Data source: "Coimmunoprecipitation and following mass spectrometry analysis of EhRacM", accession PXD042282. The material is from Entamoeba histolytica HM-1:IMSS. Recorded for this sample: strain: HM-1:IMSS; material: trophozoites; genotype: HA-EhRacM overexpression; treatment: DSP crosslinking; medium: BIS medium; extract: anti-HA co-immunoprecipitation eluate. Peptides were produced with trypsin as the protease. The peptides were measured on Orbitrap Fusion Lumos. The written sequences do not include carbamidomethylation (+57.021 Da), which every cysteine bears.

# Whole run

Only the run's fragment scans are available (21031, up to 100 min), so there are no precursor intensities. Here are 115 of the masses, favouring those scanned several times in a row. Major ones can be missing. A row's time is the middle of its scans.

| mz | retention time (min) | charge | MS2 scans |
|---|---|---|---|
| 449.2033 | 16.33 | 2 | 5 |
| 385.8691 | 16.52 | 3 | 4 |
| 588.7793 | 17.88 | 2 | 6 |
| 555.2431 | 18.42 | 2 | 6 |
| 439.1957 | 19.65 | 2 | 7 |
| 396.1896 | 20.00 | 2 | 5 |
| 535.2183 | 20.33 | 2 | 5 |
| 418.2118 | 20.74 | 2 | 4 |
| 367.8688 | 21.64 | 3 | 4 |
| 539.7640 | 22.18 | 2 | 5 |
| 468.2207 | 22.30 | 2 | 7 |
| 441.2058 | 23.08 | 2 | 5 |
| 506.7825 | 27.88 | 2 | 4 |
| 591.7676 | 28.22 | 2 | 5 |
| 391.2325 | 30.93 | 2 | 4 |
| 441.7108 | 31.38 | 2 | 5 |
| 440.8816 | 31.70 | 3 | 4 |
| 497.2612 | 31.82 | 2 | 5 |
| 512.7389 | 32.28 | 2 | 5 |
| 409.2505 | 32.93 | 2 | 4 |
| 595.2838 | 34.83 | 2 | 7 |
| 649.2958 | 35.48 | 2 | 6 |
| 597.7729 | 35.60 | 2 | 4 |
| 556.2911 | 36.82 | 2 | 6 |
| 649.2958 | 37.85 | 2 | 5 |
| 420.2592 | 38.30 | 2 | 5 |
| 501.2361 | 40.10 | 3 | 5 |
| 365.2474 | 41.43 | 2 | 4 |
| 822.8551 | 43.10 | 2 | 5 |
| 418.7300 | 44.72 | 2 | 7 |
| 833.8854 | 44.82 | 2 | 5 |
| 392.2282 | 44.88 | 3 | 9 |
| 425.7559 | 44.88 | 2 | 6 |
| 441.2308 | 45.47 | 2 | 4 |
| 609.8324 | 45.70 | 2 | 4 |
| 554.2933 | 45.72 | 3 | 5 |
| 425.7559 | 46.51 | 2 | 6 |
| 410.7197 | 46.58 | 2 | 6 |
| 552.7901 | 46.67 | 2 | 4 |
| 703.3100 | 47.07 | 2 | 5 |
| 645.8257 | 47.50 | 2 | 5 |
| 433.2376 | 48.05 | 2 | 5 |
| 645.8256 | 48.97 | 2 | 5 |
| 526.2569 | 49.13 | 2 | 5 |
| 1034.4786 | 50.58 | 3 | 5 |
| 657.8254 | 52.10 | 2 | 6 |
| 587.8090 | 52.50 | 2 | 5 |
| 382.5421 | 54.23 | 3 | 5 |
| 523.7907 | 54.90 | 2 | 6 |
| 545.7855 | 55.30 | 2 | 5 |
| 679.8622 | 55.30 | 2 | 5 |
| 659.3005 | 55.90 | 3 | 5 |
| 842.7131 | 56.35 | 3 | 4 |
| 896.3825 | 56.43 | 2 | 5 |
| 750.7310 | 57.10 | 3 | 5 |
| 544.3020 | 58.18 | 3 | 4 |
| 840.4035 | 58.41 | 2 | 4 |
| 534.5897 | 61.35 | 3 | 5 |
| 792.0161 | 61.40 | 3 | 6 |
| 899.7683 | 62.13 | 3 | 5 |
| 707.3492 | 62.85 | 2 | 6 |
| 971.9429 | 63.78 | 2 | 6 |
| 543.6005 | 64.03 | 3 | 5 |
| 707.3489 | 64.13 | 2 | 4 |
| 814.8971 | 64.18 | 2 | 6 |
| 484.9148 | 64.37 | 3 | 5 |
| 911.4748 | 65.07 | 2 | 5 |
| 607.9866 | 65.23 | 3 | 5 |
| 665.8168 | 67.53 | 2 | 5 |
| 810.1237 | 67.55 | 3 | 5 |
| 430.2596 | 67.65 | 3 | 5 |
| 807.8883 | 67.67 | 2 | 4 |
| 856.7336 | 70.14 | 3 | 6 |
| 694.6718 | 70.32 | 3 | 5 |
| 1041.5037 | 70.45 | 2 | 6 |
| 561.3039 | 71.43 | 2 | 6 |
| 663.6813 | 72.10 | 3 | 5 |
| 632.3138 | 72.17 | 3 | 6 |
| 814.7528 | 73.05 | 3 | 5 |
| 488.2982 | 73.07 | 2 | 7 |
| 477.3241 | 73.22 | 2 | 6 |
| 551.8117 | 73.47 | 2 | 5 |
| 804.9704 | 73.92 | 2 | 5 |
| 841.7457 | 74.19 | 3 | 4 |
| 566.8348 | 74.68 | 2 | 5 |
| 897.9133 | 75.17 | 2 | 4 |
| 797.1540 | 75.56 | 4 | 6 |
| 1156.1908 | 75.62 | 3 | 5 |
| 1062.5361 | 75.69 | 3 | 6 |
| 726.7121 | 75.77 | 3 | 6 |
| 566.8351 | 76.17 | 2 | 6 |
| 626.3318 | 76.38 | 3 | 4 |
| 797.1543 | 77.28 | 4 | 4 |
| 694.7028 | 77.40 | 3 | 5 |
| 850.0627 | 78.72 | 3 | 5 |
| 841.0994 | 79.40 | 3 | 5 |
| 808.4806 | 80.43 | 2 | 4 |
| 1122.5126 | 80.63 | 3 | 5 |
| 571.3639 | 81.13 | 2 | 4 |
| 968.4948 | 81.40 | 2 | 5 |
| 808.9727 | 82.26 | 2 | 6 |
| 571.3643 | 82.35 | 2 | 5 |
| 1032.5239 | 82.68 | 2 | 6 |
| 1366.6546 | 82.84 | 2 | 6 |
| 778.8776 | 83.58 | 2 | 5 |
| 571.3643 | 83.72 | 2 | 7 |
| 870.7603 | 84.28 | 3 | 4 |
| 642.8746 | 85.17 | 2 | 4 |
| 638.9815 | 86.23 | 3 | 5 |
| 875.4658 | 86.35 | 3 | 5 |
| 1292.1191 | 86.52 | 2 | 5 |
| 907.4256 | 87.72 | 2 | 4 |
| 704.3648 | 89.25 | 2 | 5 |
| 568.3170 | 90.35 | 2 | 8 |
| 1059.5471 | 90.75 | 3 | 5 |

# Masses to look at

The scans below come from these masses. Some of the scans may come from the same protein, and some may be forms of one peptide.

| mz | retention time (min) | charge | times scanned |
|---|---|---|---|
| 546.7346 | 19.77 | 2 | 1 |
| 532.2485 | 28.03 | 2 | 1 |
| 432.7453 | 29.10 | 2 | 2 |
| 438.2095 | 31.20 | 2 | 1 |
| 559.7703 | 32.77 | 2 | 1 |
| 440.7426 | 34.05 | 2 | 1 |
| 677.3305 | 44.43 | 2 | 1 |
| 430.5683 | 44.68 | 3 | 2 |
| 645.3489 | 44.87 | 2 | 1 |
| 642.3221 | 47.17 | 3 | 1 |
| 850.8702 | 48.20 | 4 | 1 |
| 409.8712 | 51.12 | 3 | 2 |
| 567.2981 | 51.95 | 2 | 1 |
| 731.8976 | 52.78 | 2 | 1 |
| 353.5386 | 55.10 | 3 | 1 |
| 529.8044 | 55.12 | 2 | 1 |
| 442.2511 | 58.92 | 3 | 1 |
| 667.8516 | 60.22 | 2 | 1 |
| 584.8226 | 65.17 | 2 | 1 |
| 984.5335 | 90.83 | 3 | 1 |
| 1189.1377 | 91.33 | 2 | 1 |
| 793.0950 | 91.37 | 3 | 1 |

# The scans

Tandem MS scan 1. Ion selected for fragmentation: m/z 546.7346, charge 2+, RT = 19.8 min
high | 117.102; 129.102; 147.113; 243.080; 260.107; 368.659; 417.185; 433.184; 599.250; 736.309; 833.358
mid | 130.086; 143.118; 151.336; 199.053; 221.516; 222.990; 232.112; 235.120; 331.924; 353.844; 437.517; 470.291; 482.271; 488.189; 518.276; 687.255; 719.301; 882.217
Labelled peaks: 147.113 is y1 +K, 599.250 is y4 +YCE, 736.309 is y5 +H, 368.659 is y5(2+), 833.358 is y6 +P, 417.185 is y6(2+), 260.107 is b2 +VC, 129.102 is y1-H2O, 130.086 is y1-NH3, 232.112 is a2, 235.120 is internal PH, 687.255 is internal PHYCE
Proposed peptide: VCPHYCEK (99%)
Protein: Glutamate synthase beta subunit, putative (EHI_110520, C4LUA1)

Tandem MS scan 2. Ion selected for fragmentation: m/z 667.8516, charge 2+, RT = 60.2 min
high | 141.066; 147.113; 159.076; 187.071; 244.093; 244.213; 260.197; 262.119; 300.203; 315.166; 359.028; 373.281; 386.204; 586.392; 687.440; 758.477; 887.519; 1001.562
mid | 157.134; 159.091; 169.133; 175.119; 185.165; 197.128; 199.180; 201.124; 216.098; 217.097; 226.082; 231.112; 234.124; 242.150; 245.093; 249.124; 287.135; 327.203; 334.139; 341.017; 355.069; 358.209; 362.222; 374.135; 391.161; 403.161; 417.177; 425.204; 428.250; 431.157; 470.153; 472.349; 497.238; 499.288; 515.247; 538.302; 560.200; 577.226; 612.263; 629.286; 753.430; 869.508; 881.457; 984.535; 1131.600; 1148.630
Labelled peaks: 147.113 is y1 +K, 260.197 is y2 +L, 373.281 is y3 +I, 472.349 is y4 +V, 586.392 is y5 +N, 687.440 is y6 +T, 758.477 is y7 +A, 887.519 is y8 +E, 1001.562 is y9 +N, 1148.630 is y10 +F, 187.071 is b2 +GE, 334.139 is b3 +F, 577.226 is b5 +NE, 869.508 is y8-H2O, 984.535 is y9-NH3, 1131.600 is y10-NH3, 431.157 is b4-NH3, 560.200 is b5-NH3, 159.076 is a2, 216.098 is internal TN, 226.082 is internal NE-H2O, 234.124 is internal FN-CO, 244.093 is internal NE, 262.119 is internal FN, 287.135 is internal ATN, 315.166 is internal TNV, 327.203 is internal NVI, 386.204 is internal ATNV, 391.161 is internal EFN, 428.250 is internal TNVI
Proposed peptide: GEFNEATNVILK (99%)
Protein: Glutamate synthase beta subunit, putative (EHI_110520, C4LUA1)

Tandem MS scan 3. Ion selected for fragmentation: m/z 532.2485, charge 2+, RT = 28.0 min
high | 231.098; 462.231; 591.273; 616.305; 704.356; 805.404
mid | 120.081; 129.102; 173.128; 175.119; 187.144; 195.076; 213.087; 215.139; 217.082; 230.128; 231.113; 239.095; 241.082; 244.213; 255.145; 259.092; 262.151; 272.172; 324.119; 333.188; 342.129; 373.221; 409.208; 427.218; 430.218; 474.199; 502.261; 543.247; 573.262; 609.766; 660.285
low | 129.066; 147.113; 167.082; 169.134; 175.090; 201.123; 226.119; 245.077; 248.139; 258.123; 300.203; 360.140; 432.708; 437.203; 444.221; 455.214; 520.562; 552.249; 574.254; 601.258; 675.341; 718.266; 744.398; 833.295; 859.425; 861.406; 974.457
Labelled peaks: 175.119 is y1 +R, 262.151 is y2 +S, 333.188 is y3 +A, 462.231 is y4 +E, 591.273 is y5 +E, 704.356 is y6 +I, 805.404 is y7 +T, 259.092 is b2 +EE, 360.140 is b3 +T, 444.221 is y4-H2O, 573.262 is y5-H2O, 241.082 is b2-H2O, 342.129 is b3-H2O, 455.214 is b4-H2O, 231.098 is a2, 187.144 is internal TI-CO, 215.139 is internal TI
Proposed peptide: EETIEEASR (99%)
Protein: Glutamate synthase beta subunit, putative (EHI_110520, C4LUA1)
Probable co-eluting peptide: QFTDEDDKNETPR, 3+, precursor 532.24. Ions: 272.172 is y2, 373.221 is y3, 502.261 is y4, 616.305 is y5, 744.398 is y6, 859.425 is y7, 974.457 is y8

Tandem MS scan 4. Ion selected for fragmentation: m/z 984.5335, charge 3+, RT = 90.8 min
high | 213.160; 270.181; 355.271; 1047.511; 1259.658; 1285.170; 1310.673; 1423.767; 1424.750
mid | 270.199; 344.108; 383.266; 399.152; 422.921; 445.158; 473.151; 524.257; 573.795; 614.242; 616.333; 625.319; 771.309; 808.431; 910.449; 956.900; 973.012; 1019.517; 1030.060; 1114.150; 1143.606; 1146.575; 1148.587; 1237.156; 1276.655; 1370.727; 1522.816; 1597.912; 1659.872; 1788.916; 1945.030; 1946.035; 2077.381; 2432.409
Labelled peaks: 808.431 is y7, 1310.673 is y11, 1423.767 is y12 +I, 1522.816 is y13 +V, 1659.872 is y14 +H, 1788.916 is y15 +E, 1945.030 is y17 +GV, 973.012 is y17(2+), 1143.606 is y20(2+) +DLI, 1285.170 is y23(2+) +PGE, 213.160 is b2 +VL, 270.181 is b3 +G, 383.266 is b4 +I, 1276.655 is y23-NH3(2+), 355.271 is a4, 399.152 is internal PGED, 625.319 is internal PGEDLI, 1946.035 is y17+i
Proposed peptide: VLGIPGEDLIGVEHVIPYLESINTFAR (90%)
Protein: Glutamate synthase beta subunit, putative (EHI_110520, C4LUA1)

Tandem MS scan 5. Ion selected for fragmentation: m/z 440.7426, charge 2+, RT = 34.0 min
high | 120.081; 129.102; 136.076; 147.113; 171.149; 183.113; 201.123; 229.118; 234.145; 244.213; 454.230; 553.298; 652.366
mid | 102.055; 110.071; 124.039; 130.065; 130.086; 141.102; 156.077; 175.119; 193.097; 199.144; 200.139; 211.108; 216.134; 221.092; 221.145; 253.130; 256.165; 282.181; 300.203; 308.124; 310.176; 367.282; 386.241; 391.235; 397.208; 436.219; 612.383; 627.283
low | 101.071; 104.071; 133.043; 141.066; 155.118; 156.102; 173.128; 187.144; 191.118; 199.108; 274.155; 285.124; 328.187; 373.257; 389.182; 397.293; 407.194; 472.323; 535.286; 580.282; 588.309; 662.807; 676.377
Labelled peaks: 147.113 is y1 +K, 234.145 is y2 +S, 397.208 is y3 +Y, 454.230 is y4 +G, 553.298 is y5 +V, 652.366 is y6 +V, 229.118 is b2 +EV, 328.187 is b3 +V, 129.102 is y1-H2O, 130.086 is y1-NH3, 216.134 is y2-H2O, 436.219 is y4-H2O, 535.286 is y5-H2O, 211.108 is b2-H2O, 310.176 is b3-H2O, 102.055 is a1, 201.123 is a2, 171.149 is internal VV-CO, 193.097 is internal GY-CO, 199.144 is internal VV, 221.092 is internal GY, 256.165 is internal VVG, 308.124 is internal GYS, 407.194 is internal VGYS, 136.076 is immonium Y
Proposed peptide: EVVVGYSK (99%)
Protein: Glutamate synthase beta subunit, putative (EHI_110520, C4LUA1)

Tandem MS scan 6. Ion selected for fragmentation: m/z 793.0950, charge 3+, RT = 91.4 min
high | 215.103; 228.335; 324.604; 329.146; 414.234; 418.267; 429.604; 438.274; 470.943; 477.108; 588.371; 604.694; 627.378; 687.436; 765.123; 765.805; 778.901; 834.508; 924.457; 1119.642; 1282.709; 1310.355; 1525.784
Labelled peaks: 418.267 is y4, 588.371 is y6 +GI, 687.436 is y7 +V, 834.508 is y8 +F, 1119.642 is y11 +DAV, 1282.709 is y12 +Y, 1525.784 is y14 +NE, 215.103 is b2 +VD, 329.146 is b3 +N
Proposed peptide: VDNIPSLLNEYDAVFVGIGTLK (90%)
Protein: Glutamate synthase beta subunit, putative (EHI_110520, C4LUA1)

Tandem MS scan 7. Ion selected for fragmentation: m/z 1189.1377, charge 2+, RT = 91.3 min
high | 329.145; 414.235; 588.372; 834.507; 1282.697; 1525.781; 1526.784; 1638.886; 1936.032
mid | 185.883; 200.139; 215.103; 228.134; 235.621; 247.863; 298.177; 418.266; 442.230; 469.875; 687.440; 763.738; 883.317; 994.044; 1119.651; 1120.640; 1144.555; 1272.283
The same neutral mass as scan 6, in a different charge state and at about the same time. Recurring here: scan 6's b3, y4, y6, y7, y8, y11, y12 and y14.
Labelled peaks: 418.266 is y4, 588.372 is y6 +GI, 687.440 is y7 +V, 834.507 is y8 +F, 1119.651 is y11 +DAV, 1282.697 is y12 +Y, 1525.781 is y14 +NE, 1638.886 is y15 +L, 1936.032 is y18 +PSL, 215.103 is b2 +VD, 329.145 is b3 +N, 442.230 is b4 +I, 414.235 is a4, 200.139 is internal NI-CO, 228.134 is internal NI, 298.177 is internal IPS, 1526.784 is y14+i
Proposed peptide: VDNIPSLLNEYDAVFVGIGTLK (99%)
Protein: Glutamate synthase beta subunit, putative (EHI_110520, C4LUA1)

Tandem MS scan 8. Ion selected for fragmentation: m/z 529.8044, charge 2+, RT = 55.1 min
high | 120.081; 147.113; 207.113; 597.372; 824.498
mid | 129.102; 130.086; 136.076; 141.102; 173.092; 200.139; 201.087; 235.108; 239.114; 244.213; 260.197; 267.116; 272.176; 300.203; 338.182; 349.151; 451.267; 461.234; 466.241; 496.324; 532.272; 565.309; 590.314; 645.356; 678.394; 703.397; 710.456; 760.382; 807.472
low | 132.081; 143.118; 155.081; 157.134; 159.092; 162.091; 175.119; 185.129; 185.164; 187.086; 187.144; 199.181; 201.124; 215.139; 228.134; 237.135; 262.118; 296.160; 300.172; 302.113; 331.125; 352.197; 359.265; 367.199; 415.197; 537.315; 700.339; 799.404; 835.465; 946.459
Labelled peaks: 147.113 is y1 +K, 260.197 is y2 +L, 359.265 is y3 +V, 496.324 is y4 +H, 597.372 is y5 +T, 710.456 is y6 +I, 824.498 is y7 +N, 235.108 is b2 +SF, 349.151 is b3 +N, 700.339 is b6 +ITH, 799.404 is b7 +V, 129.102 is y1-H2O, 130.086 is y1-NH3, 807.472 is y7-NH3, 207.113 is a2, 187.144 is internal IT-CO, 200.139 is internal NI-CO, 215.139 is internal IT, 228.134 is internal NI, 237.135 is internal HV, 239.114 is internal TH, 262.118 is internal FN, 338.182 is internal THV, 352.197 is internal ITH, 451.267 is internal ITHV, 466.241 is internal NITH, 120.081 is immonium F
Proposed peptide: SFNITHVLK (99%)
Protein: Glutamate synthase beta subunit, putative (EHI_110520, C4LUA1)
Probable co-eluting peptide: LWDIAGQEK, 2+, precursor 530.28. Ions: 300.172 is b2, 415.197 is b3, 461.234 is y4, 532.272 is y5, 645.356 is y6, 760.382 is y7, 946.459 is y8

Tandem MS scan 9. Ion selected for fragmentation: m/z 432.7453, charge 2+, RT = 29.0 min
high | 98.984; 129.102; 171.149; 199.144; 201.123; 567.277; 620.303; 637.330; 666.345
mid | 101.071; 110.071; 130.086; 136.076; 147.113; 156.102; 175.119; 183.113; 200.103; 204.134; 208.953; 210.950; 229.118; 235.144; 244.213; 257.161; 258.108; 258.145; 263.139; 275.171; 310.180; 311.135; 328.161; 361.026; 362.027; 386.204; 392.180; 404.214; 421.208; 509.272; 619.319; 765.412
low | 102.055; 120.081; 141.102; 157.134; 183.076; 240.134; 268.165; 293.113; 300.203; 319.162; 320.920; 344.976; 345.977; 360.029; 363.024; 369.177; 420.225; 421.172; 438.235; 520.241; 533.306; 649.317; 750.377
Labelled peaks: 147.113 is y1 +K, 275.171 is y2 +Q, 404.214 is y3 +E, 567.277 is y4 +Y, 666.345 is y5 +V, 765.412 is y6 +V, 199.144 is b2 +VV, 129.102 is y1-H2O, 130.086 is y1-NH3, 257.161 is y2-H2O, 258.145 is y2-NH3, 386.204 is y3-H2O, 649.317 is y5-NH3, 171.149 is a2, 392.180 is internal VYE, 421.172 is internal YEQ, 520.241 is internal VYEQ, 101.071 is immonium Q, 102.055 is immonium E, 136.076 is immonium Y
Proposed peptide: VVVYEQK (99%)
Protein: Glutamate synthase beta subunit, putative (EHI_110520, C4LUA1)

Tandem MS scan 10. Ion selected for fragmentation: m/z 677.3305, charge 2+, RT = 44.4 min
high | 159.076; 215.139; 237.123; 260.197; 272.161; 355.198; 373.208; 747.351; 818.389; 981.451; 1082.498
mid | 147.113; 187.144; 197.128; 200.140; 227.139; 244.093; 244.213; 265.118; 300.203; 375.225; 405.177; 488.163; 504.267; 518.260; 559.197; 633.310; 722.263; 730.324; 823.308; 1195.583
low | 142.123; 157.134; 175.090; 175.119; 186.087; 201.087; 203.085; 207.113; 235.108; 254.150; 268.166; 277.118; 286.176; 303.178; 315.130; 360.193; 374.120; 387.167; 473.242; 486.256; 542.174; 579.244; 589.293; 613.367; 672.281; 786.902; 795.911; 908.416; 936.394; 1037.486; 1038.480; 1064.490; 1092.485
Labelled peaks: 147.113 is y1 +K, 260.197 is y2 +I, 375.225 is y3 +D, 504.267 is y4 +E, 633.310 is y5 +E, 747.351 is y6 +N, 818.389 is y7 +A, 981.451 is y8 +Y, 1082.498 is y9 +T, 1195.583 is y10 +I, 159.076 is b2 +SA, 272.161 is b3 +I, 373.208 is b4 +T, 486.256 is y4-H2O, 730.324 is y6-NH3, 1064.490 is y9-H2O, 254.150 is b3-H2O, 355.198 is b4-H2O, 518.260 is b5-H2O, 589.293 is b6-H2O, 186.087 is internal AN, 187.144 is internal IT-CO, 197.128 is internal IT-H2O, 207.113 is internal YA-CO, 215.139 is internal IT, 235.108 is internal YA, 237.123 is internal TY-CO, 244.093 is internal NE, 265.118 is internal TY, 268.166 is internal AIT-H2O, 286.176 is internal AIT, 315.130 is internal ANE, 374.120 is internal EED, 488.163 is internal NEED
Proposed peptide: SAITYANEEDIK (99%)
Protein: Glutamate synthase beta subunit, putative (EHI_110520, C4LUA1)

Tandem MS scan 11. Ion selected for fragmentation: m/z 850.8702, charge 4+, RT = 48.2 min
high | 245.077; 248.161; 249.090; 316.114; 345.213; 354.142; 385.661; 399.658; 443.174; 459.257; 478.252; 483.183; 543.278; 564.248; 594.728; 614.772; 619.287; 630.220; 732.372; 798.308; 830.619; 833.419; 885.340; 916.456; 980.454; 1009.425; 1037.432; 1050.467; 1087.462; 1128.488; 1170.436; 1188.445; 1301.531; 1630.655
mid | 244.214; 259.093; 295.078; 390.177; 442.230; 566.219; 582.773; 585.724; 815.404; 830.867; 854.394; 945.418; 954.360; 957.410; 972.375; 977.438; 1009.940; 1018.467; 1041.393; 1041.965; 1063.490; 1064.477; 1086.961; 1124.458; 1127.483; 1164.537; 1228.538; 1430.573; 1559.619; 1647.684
Labelled peaks: 248.161 is y2 +TK, 345.213 is y3 +P, 459.257 is y4 +N, 619.287 is y5 +C, 732.372 is y6 +L, 833.419 is y7 +T, 1127.483 is y9 +M[+31.9898]M, 564.248 is y9(2+), 1228.538 is y10 +T, 614.772 is y10(2+), 1050.467 is y18(2+), 354.142 is b3 +SEH, 483.183 is b4 +E, 630.220 is b5 +M[+15.9949], 798.308 is b7 +PA, 399.658 is b7(2+), 885.340 is b8 +S, 443.174 is b8(2+), 972.375 is b9 +S, 1188.445 is b11 +SE, 594.728 is b11(2+), 1301.531 is b12 +I, 1430.573 is b13 +E, 1559.619 is b14 +E, 1630.655 is b15 +A, 1037.432 is b19(2+), 1086.961 is b20(2+) +V, 442.230 is y4-NH3, 815.404 is y7-H2O, 977.438 is y17-NH3(2+), 566.219 is b5-CH4SO, 954.360 is b9-H2O, 1041.393 is b10-H2O, 1170.436 is b11-H2O, 585.724 is b11-H2O(2+), 1128.488 is b21-H2O(2+), 259.093 is internal EE, 295.078 is internal M[+31.9898]M, 316.114 is internal EEG, 1087.462 is b20(2+)+i
Proposed peptide: SEHEM[+15.9949]PASSSEIEEAKEEGVTM[+31.9898]MTLCNPTK (50%); or SEHEM[+15.9949]PASSSEIEEAKEEGVTMM[+31.9898]TLCNPTK (35%)
The fragments leave the site open.
Protein: Glutamate synthase beta subunit, putative (EHI_110520, C4LUA1)

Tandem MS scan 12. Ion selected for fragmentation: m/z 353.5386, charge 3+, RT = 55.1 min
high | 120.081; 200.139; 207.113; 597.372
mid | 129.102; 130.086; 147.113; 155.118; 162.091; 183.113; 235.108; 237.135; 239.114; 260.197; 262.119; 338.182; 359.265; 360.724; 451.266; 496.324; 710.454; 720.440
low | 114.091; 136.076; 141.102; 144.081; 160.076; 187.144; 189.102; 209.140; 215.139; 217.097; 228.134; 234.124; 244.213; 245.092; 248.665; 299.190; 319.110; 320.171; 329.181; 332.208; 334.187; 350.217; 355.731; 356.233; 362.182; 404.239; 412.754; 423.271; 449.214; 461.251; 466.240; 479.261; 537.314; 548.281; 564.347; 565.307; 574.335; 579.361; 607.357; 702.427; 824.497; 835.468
Same neutral mass as scan 8, in a different charge state and at about the same time. Recurring here: scan 8's b2, y1, y2, y3, y4, y5, y6 and y7.
Labelled peaks: 147.113 is y1 +K, 260.197 is y2 +L, 359.265 is y3 +V, 496.324 is y4 +H, 248.665 is y4(2+), 597.372 is y5 +T, 299.190 is y5(2+), 710.454 is y6 +I, 355.731 is y6(2+), 824.497 is y7 +N, 412.754 is y7(2+), 235.108 is b2 +SF, 129.102 is y1-H2O, 130.086 is y1-NH3, 579.361 is y5-H2O, 404.239 is y7-NH3(2+), 217.097 is b2-H2O, 207.113 is a2, 187.144 is internal IT-CO, 200.139 is internal NI-CO, 209.140 is internal HV-CO, 215.139 is internal IT, 228.134 is internal NI, 234.124 is internal FN-CO, 237.135 is internal HV, 239.114 is internal TH, 262.119 is internal FN, 320.171 is internal THV-H2O, 329.181 is internal NIT, 338.182 is internal THV, 350.217 is internal HVL, 451.266 is internal ITHV, 466.240 is internal NITH, 120.081 is immonium F
Proposed peptide: SFNITHVLK (99%)
Protein: Glutamate synthase beta subunit, putative (EHI_110520, C4LUA1)

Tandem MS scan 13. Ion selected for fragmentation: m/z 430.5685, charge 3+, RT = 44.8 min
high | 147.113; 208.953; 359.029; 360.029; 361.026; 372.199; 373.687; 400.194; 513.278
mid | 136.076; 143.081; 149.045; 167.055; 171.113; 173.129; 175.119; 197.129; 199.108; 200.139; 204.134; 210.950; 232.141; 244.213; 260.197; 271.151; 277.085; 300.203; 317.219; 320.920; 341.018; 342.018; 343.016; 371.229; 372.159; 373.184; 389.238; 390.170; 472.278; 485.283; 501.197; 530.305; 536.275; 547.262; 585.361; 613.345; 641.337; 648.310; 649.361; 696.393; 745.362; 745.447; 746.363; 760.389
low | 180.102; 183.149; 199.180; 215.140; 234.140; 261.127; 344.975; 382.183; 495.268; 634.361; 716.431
Labelled peaks: 147.113 is y1 +K, 260.197 is y2 +L, 389.238 is y3 +E, 536.275 is y4 +M[+15.9949], 649.361 is y5 +I, 271.151 is b3 +RGG, 400.194 is b4 +E, 513.278 is b5 +L, 641.337 is b6 +Q, 371.229 is y3-H2O, 472.278 is y4-CH4SO, 585.361 is y5-CH4SO, 760.389 is y6-NH3, 382.183 is b4-H2O, 495.268 is b5-H2O, 372.199 is a4, 485.283 is a5, 613.345 is a6, 372.159 is internal IM[+15.9949]E-H2O, 390.170 is internal IM[+15.9949]E
Proposed peptide: RGGELQIM[+15.9949]ELK (99%)
Protein: Glutamate synthase beta subunit, putative (EHI_110520, C4LUA1)

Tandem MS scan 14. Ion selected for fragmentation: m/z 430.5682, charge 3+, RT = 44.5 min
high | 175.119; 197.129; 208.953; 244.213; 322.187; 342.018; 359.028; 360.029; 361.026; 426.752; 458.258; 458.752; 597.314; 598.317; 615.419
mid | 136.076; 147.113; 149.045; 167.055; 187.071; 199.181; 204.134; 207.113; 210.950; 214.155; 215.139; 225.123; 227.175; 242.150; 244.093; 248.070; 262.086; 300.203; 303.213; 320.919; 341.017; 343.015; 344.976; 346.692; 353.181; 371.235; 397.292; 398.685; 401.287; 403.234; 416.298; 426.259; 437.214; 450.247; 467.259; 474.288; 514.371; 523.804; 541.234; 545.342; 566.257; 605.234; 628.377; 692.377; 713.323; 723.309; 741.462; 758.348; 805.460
Labelled peaks: 175.119 is y1 +R, 303.213 is y2 +K, 416.298 is y3 +L, 545.342 is y4 +E, 692.377 is y5 +M[+15.9949], 346.692 is y5(2+), 805.460 is y6 +I, 403.234 is y6(2+), 467.259 is y7(2+) +Q, 523.804 is y8(2+) +L, 244.093 is b3 +GGE, 598.317 is b6 +LQI, 628.377 is y5-CH4SO, 741.462 is y6-CH4SO, 371.235 is y6-CH4SO(2+), 458.258 is y7-H2O(2+), 458.752 is y7-NH3(2+)
Proposed peptide: GGELQIM[+15.9949]ELKR (99%)
Protein: Glutamate synthase beta subunit, putative (EHI_110520, C4LUA1)

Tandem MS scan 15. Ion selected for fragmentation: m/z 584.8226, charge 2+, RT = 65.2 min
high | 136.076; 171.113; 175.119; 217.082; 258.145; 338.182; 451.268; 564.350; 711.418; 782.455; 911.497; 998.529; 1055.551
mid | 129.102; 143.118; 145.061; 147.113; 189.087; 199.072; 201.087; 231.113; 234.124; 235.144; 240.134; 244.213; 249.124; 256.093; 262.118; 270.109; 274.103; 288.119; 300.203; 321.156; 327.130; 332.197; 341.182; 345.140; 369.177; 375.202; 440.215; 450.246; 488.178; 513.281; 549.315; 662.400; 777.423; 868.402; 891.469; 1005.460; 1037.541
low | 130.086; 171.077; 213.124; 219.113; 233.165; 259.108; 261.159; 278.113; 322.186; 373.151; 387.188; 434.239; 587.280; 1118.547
Labelled peaks: 175.119 is y1 +R, 338.182 is y2 +Y, 451.268 is y3 +I, 564.350 is y4 +I, 711.418 is y5 +F, 782.455 is y6 +A, 911.497 is y7 +E, 998.529 is y8 +S, 1055.551 is y9 +G, 171.113 is b2 +LG, 258.145 is b3 +S, 387.188 is b4 +E, 321.156 is y2-NH3, 434.239 is y3-NH3, 1037.541 is y9-H2O, 240.134 is b3-H2O, 369.177 is b4-H2O, 440.215 is b5-H2O, 587.280 is b6-H2O, 143.118 is a2, 145.061 is internal GS, 189.087 is internal SE-CO, 199.072 is internal SE-H2O, 201.087 is internal EA, 217.082 is internal SE, 219.113 is internal AF, 233.165 is internal FI-CO, 256.093 is internal GSE-H2O, 261.159 is internal FI, 270.109 is internal SEA-H2O, 274.103 is internal GSE, 288.119 is internal SEA, 332.197 is internal AFI, 345.140 is internal GSEA, 136.076 is immonium Y
Proposed peptide: LGSEAFIIYR (99%)
Protein: Glutamate synthase beta subunit, putative (EHI_110520, C4LUA1)
Probable co-eluting peptide: EFNDLVQFR, 2+, precursor 584.30. Ions: 322.186 is y2, 450.246 is y3, 549.315 is y4, 662.400 is y5, 777.423 is y6, 891.469 is y7

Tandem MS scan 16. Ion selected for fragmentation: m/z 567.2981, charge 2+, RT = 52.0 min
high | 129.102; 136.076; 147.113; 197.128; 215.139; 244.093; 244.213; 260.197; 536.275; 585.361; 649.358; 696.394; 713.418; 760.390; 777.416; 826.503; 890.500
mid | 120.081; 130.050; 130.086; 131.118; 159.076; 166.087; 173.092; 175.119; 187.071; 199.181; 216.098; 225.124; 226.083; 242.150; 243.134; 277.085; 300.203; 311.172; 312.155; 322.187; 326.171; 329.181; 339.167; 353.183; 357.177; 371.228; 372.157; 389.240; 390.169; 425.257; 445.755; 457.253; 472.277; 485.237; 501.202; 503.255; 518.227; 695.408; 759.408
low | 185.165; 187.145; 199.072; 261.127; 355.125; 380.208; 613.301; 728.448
Against scan 14, this peptide measures about 156.10 Da lighter. Recurring here: scan 14's b3. Moved by the same mass: that scan's y2 to 147.113 (y1 here), y3 to 260.197 (y2 here), y4 to 389.240 (y3 here), y5 to 536.275 (y4 here), y6 to 649.358 (y5 here).
Labelled peaks: 147.113 is y1 +K, 260.197 is y2 +L, 389.240 is y3 +E, 536.275 is y4 +M[+15.9949], 649.358 is y5 +I, 777.416 is y6 +Q, 890.500 is y7 +L, 445.755 is y7(2+), 244.093 is b3 +GGE, 357.177 is b4 +L, 485.237 is b5 +Q, 129.102 is y1-H2O, 130.086 is y1-NH3, 371.228 is y3-H2O, 472.277 is y4-CH4SO, 585.361 is y5-CH4SO, 713.418 is y6-CH4SO, 759.408 is y6-H2O, 760.390 is y6-NH3, 380.208 is y6-H2O(2+), 826.503 is y7-CH4SO, 226.083 is b3-H2O, 339.167 is b4-H2O, 216.098 is a3, 329.181 is a4, 159.076 is internal GE-CO, 187.071 is internal GE, 215.139 is internal EL-CO, 225.124 is internal EL-H2O, 242.150 is internal LQ, 243.134 is internal EL, 261.127 is internal IM[+15.9949], 277.085 is internal M[+15.9949]E, 372.157 is internal IM[+15.9949]E-H2O, 390.169 is internal IM[+15.9949]E, 503.255 is internal IM[+15.9949]EL, 518.227 is internal QIM[+15.9949]E
Proposed peptide: GGELQIM[+15.9949]ELK (99%)
Protein: Glutamate synthase beta subunit, putative (EHI_110520, C4LUA1)

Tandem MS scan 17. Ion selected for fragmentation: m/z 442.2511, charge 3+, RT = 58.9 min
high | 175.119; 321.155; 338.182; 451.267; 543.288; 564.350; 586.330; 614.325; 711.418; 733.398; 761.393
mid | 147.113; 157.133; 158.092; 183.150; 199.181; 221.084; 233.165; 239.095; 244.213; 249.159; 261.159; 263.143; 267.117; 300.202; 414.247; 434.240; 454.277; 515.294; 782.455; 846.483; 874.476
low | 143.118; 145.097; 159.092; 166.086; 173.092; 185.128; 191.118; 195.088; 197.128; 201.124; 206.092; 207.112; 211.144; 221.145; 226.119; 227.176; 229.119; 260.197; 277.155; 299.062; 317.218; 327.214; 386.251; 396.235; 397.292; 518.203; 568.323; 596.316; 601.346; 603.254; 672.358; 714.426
Relative to scan 15, the neutral mass is about 156.10 Da heavier. Recurring here: scan 15's y1, y2, y3, y4, y5 and y6. Shifted by that mass: that scan's b2 to 327.214 (b3 here), b3 to 414.247 (b4 here), b4 to 543.288 (b5 here).
Labelled peaks: 175.119 is y1 +R, 338.182 is y2 +Y, 451.267 is y3 +I, 564.350 is y4 +I, 711.418 is y5 +F, 782.455 is y6 +A, 327.214 is b3 +RLG, 414.247 is b4 +S, 543.288 is b5 +E, 614.325 is b6 +A, 761.393 is b7 +F, 874.476 is b8 +I, 158.092 is y1-NH3, 321.155 is y2-NH3, 434.240 is y3-NH3, 396.235 is b4-H2O, 263.143 is b5-H2O(2+), 596.316 is b6-H2O, 386.251 is a4, 515.294 is a5, 586.330 is a6, 733.398 is a7, 846.483 is a8, 199.181 is internal II-CO, 227.176 is internal II, 233.165 is internal FI-CO, 249.159 is internal IY-CO, 261.159 is internal FI, 277.155 is internal IY
Proposed peptide: RLGSEAFIIYR (99%)
Protein: Glutamate synthase beta subunit, putative (EHI_110520, C4LUA1)

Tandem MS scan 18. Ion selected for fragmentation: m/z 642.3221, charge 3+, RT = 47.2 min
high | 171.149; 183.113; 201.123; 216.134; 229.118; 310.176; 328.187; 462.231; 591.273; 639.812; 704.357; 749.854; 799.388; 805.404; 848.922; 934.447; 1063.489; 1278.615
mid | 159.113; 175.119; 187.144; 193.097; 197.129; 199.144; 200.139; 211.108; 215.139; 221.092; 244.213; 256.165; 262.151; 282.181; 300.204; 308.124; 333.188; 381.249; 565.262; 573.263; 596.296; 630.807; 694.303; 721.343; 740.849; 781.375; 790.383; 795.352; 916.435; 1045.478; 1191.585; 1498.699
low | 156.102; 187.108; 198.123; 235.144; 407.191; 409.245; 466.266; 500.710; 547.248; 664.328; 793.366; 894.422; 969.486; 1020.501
Against scan 3, the neutral mass is about 861.46 Da heavier. The peaks in common include scan 3's y1, y2, y3, y4, y5, y6 and y7.
Labelled peaks: 175.119 is y1 +R, 262.151 is y2 +S, 333.188 is y3 +A, 462.231 is y4 +E, 591.273 is y5 +E, 704.357 is y6 +I, 805.404 is y7 +T, 934.447 is y8 +E, 1063.489 is y9 +E, 1191.585 is y10 +K, 596.296 is y10(2+), 1278.615 is y11 +S, 639.812 is y11(2+), 721.343 is y12(2+) +Y, 1498.699 is y13 +G, 749.854 is y13(2+), 799.388 is y14(2+) +V, 848.922 is y15(2+) +V, 229.118 is b2 +EV, 328.187 is b3 +V, 573.263 is y5-H2O, 916.435 is y8-H2O, 1045.478 is y9-H2O, 630.807 is y11-H2O(2+), 740.849 is y13-H2O(2+), 790.383 is y14-H2O(2+), 211.108 is b2-H2O, 310.176 is b3-H2O, 409.245 is b4-H2O, 466.266 is b5-H2O, 201.123 is a2, 171.149 is internal VV-CO, 187.144 is internal TI-CO, 193.097 is internal GY-CO, 197.129 is internal TI-H2O, 198.123 is internal SK-H2O, 199.144 is internal VV, 215.139 is internal TI, 216.134 is internal SK, 221.092 is internal GY, 256.165 is internal VVG, 308.124 is internal GYS, 407.191 is internal VGYS
Proposed peptide: EVVVGYSKEETIEEASR (99%)
Protein: Glutamate synthase beta subunit, putative (EHI_110520, C4LUA1)

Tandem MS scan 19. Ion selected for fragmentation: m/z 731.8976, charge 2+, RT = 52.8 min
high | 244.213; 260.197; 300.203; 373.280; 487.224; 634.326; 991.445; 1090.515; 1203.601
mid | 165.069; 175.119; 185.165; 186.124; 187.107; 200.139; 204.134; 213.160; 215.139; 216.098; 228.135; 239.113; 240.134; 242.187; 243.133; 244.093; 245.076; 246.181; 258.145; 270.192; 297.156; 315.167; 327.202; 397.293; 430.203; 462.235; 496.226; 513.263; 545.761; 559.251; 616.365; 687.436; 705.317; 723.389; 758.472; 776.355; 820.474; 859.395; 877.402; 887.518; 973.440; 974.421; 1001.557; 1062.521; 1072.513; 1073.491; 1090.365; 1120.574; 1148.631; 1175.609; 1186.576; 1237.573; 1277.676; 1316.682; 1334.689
Relative to scan 2, this peptide measures about 128.09 Da heavier. The peaks in common include scan 2's y2, y3, y6, y7, y8, y9 and y10. Shifted by that mass: scan 2's b2 to 315.167 (b3 here), b3 to 462.235 (b4 here), b5 to 705.317 (b6 here).
Labelled peaks: 260.197 is y2 +LK, 373.280 is y3 +I, 687.436 is y6 +TNV, 758.472 is y7 +A, 887.518 is y8 +E, 1001.557 is y9 +N, 1148.631 is y10 +F, 1277.676 is y11 +E, 1334.689 is y12 +G, 186.124 is b2 +KG, 315.167 is b3 +E, 462.235 is b4 +F, 705.317 is b6 +NE, 776.355 is b7 +A, 877.402 is b8 +T, 991.445 is b9 +N, 496.226 is b9(2+), 1090.515 is b10 +V, 545.761 is b10(2+), 1203.601 is b11 +I, 1316.682 is b12 +L, 242.187 is y2-H2O, 297.156 is b3-H2O, 559.251 is b5-NH3, 859.395 is b8-H2O, 430.203 is b8-H2O(2+), 973.440 is b9-H2O, 974.421 is b9-NH3, 487.224 is b9-H2O(2+), 1072.513 is b10-H2O, 1073.491 is b10-NH3, 1186.576 is b11-NH3, 1062.521 is a10, 1175.609 is a11, 723.389 is prec-NH3(2+), 185.165 is internal VI-CO, 213.160 is internal VI, 216.098 is internal TN, 244.093 is internal NE, 327.202 is internal NVI
Proposed peptide: KGEFNEATNVILK (99%)
Protein: Glutamate synthase beta subunit, putative (EHI_110520, C4LUA1)

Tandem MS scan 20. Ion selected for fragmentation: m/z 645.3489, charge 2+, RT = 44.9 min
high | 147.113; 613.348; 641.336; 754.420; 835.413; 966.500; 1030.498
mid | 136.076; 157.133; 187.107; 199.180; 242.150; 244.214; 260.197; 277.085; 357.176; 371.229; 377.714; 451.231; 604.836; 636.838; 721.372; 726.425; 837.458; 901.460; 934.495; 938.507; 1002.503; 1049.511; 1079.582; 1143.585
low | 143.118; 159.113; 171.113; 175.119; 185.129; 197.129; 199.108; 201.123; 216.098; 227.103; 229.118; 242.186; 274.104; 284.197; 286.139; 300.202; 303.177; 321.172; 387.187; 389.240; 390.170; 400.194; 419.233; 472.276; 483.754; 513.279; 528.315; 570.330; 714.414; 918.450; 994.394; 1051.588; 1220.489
Same neutral mass as scan 13, at another charge and at about the same time. Shared peaks include scan 13's b4, b5, b6, y1, y2 and y3.
Labelled peaks: 147.113 is y1 +K, 260.197 is y2 +L, 389.240 is y3 +E, 400.194 is b4, 513.279 is b5 +L, 641.336 is b6 +Q, 321.172 is b6(2+), 754.420 is b7 +I, 377.714 is b7(2+), 901.460 is b8 +M[+15.9949], 451.231 is b8(2+), 1030.498 is b9 +E, 1143.585 is b10 +L, 242.186 is y2-H2O, 371.229 is y3-H2O, 472.276 is y4-CH4SO, 837.458 is b8-CH4SO, 966.500 is b9-CH4SO, 1079.582 is b10-CH4SO, 726.425 is a7, 1002.503 is a9, 613.348 is prec-CH4SO(2+), 636.838 is prec-NH3(2+), 357.176 is internal GGEL, 390.170 is internal IM[+15.9949]E
Proposed peptide: RGGELQIM[+15.9949]ELK (99%)
Protein: Glutamate synthase beta subunit, putative (EHI_110520, C4LUA1)

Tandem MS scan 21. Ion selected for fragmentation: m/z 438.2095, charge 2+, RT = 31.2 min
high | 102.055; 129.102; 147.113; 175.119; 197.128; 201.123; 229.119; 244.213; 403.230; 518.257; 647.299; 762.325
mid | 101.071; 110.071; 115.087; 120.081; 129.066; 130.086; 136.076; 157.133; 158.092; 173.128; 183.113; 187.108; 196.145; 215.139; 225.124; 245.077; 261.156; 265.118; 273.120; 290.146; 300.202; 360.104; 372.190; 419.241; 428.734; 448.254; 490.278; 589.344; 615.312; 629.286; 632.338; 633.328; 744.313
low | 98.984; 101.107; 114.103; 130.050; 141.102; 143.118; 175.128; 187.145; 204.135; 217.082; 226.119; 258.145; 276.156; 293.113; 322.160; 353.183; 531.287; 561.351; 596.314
Labelled peaks: 175.119 is y1 +R, 290.146 is y2 +D, 403.230 is y3 +I, 518.257 is y4 +D, 647.299 is y5 +E, 762.325 is y6 +D, 229.119 is b2 +LD, 158.092 is y1-NH3, 273.120 is y2-NH3, 629.286 is y5-H2O, 744.313 is y6-H2O, 201.123 is a2, 217.082 is internal DE-CO, 245.077 is internal DE, 360.104 is internal DED, 102.055 is immonium E
Proposed peptide: LDEDIDR (99%)
Protein: Glutamate synthase beta subunit, putative (EHI_110520, C4LUA1)

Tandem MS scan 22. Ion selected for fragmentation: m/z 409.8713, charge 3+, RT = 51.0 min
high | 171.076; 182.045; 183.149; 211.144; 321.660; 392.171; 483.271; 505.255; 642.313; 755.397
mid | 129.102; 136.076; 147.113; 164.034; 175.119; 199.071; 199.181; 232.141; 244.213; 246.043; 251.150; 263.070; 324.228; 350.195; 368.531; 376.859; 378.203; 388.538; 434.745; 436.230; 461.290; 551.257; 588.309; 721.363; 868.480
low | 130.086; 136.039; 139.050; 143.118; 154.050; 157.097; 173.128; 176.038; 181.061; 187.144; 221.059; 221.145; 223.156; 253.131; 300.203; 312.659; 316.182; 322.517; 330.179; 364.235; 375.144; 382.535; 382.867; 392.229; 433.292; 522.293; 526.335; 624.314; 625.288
Labelled peaks: 175.119 is y1 +R, 232.141 is y2 +G, 392.171 is y3 +C, 505.255 is y4 +I, 253.131 is y4(2+), 642.313 is y5 +H, 321.660 is y5(2+), 755.397 is y6 +L, 378.203 is y6(2+), 868.480 is y7 +L, 434.745 is y7(2+), 483.271 is y8(2+) +P, 322.517 is y8(3+), 263.070 is b2 +DM[+15.9949], 375.144 is y3-NH3, 625.288 is y5-NH3, 199.071 is b2-CH4SO, 522.293 is b5-CH4SO, 388.538 is prec-CH4SO(3+), 324.228 is internal PLL, 364.235 is internal LLH, 461.290 is internal PLLH
Proposed peptide: DM[+15.9949]PLLHICGR (99%)
Protein: Glutamate synthase beta subunit, putative (EHI_110520, C4LUA1)

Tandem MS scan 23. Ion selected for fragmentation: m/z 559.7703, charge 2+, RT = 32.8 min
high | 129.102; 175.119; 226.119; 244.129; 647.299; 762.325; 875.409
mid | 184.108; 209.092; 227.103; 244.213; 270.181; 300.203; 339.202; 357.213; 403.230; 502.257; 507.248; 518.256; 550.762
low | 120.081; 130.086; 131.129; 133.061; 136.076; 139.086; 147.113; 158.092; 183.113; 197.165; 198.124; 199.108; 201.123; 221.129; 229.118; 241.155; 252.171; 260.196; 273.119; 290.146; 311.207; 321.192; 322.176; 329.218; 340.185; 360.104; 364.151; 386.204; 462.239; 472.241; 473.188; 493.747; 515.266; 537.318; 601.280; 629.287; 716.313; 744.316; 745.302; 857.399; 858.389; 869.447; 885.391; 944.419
Relative to scan 21, the neutral mass is about 243.12 Da heavier. Shared peaks include that scan's y1, y2, y3, y4, y5 and y6. Shifted by that mass: that scan's b2 to 472.241 (b4 here).
Labelled peaks: 175.119 is y1 +R, 290.146 is y2 +D, 403.230 is y3 +I, 518.256 is y4 +D, 647.299 is y5 +E, 762.325 is y6 +D, 875.409 is y7 +L, 502.257 is y8(2+) +K, 244.129 is b2 +DK, 357.213 is b3 +L, 472.241 is b4 +D, 601.280 is b5 +E, 716.313 is b6 +D, 944.419 is b8 +ID, 158.092 is y1-NH3, 273.119 is y2-NH3, 386.204 is y3-NH3, 629.287 is y5-H2O, 744.316 is y6-H2O, 745.302 is y6-NH3, 857.399 is y7-H2O, 858.389 is y7-NH3, 493.747 is y8-NH3(2+), 226.119 is b2-H2O, 227.103 is b2-NH3, 339.202 is b3-H2O, 340.185 is b3-NH3, 329.218 is a3, 550.762 is prec-H2O(2+), 201.123 is internal LD-CO, 229.118 is internal LD, 360.104 is internal DED, 473.188 is internal LDED
Proposed peptide: DKLDEDIDR (99%)
Protein: Glutamate synthase beta subunit, putative (EHI_110520, C4LUA1)

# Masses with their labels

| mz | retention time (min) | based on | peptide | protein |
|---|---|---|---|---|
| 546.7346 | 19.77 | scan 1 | VCPHYCEK | Glutamate synthase beta subunit, putative (C4LUA1) |
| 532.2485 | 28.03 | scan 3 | EETIEEASR | Glutamate synthase beta subunit, putative (C4LUA1) |
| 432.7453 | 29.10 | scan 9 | VVVYEQK | Glutamate synthase beta subunit, putative (C4LUA1) |
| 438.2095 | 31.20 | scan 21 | LDEDIDR | Glutamate synthase beta subunit, putative (C4LUA1) |
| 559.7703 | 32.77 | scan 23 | DKLDEDIDR | Glutamate synthase beta subunit, putative (C4LUA1) |
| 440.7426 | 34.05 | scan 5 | EVVVGYSK | Glutamate synthase beta subunit, putative (C4LUA1) |
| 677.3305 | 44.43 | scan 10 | SAITYANEEDIK | Glutamate synthase beta subunit, putative (C4LUA1) |
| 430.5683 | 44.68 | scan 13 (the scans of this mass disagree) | RGGELQIM[+15.9949]ELK | Glutamate synthase beta subunit, putative (C4LUA1) |
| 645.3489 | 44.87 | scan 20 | RGGELQIM[+15.9949]ELK | Glutamate synthase beta subunit, putative (C4LUA1) |
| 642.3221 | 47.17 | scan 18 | EVVVGYSKEETIEEASR | Glutamate synthase beta subunit, putative (C4LUA1) |
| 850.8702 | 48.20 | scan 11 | SEHEM[+15.9949]PASSSEIEEAKEEGVTM[+31.9898]MTLCNPTK (site uncertain) | Glutamate synthase beta subunit, putative (C4LUA1) |
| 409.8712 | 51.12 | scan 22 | DM[+15.9949]PLLHICGR | Glutamate synthase beta subunit, putative (C4LUA1) |
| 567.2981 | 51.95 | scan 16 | GGELQIM[+15.9949]ELK | Glutamate synthase beta subunit, putative (C4LUA1) |
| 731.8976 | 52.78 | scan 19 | KGEFNEATNVILK | Glutamate synthase beta subunit, putative (C4LUA1) |
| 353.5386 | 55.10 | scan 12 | SFNITHVLK | Glutamate synthase beta subunit, putative (C4LUA1) |
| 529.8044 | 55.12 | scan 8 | SFNITHVLK | Glutamate synthase beta subunit, putative (C4LUA1) |
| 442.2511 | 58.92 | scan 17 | RLGSEAFIIYR | Glutamate synthase beta subunit, putative (C4LUA1) |
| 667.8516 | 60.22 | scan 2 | GEFNEATNVILK | Glutamate synthase beta subunit, putative (C4LUA1) |
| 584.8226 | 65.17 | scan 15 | LGSEAFIIYR | Glutamate synthase beta subunit, putative (C4LUA1) |
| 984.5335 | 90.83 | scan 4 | VLGIPGEDLIGVEHVIPYLESINTFAR | Glutamate synthase beta subunit, putative (C4LUA1) |
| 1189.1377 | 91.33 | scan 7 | VDNIPSLLNEYDAVFVGIGTLK | Glutamate synthase beta subunit, putative (C4LUA1) |
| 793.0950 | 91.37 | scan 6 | VDNIPSLLNEYDAVFVGIGTLK | Glutamate synthase beta subunit, putative (C4LUA1) |

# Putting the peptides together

- Scans 1, 2, 3, 4, 5, 6, 7, 8, 9, 10, 11, 12, 13, 14, 15, 16, 17, 18, 19, 20, 21, 22 and 23: 20 peptides of Glutamate synthase beta subunit, putative (EHI_110520, C4LUA1). These scans cover residues 3-11, 23-39, 67-97, 104-127, 161-167, 186-194, 208-229, 232-258, 283-293 and 295-324 of its 448 residues.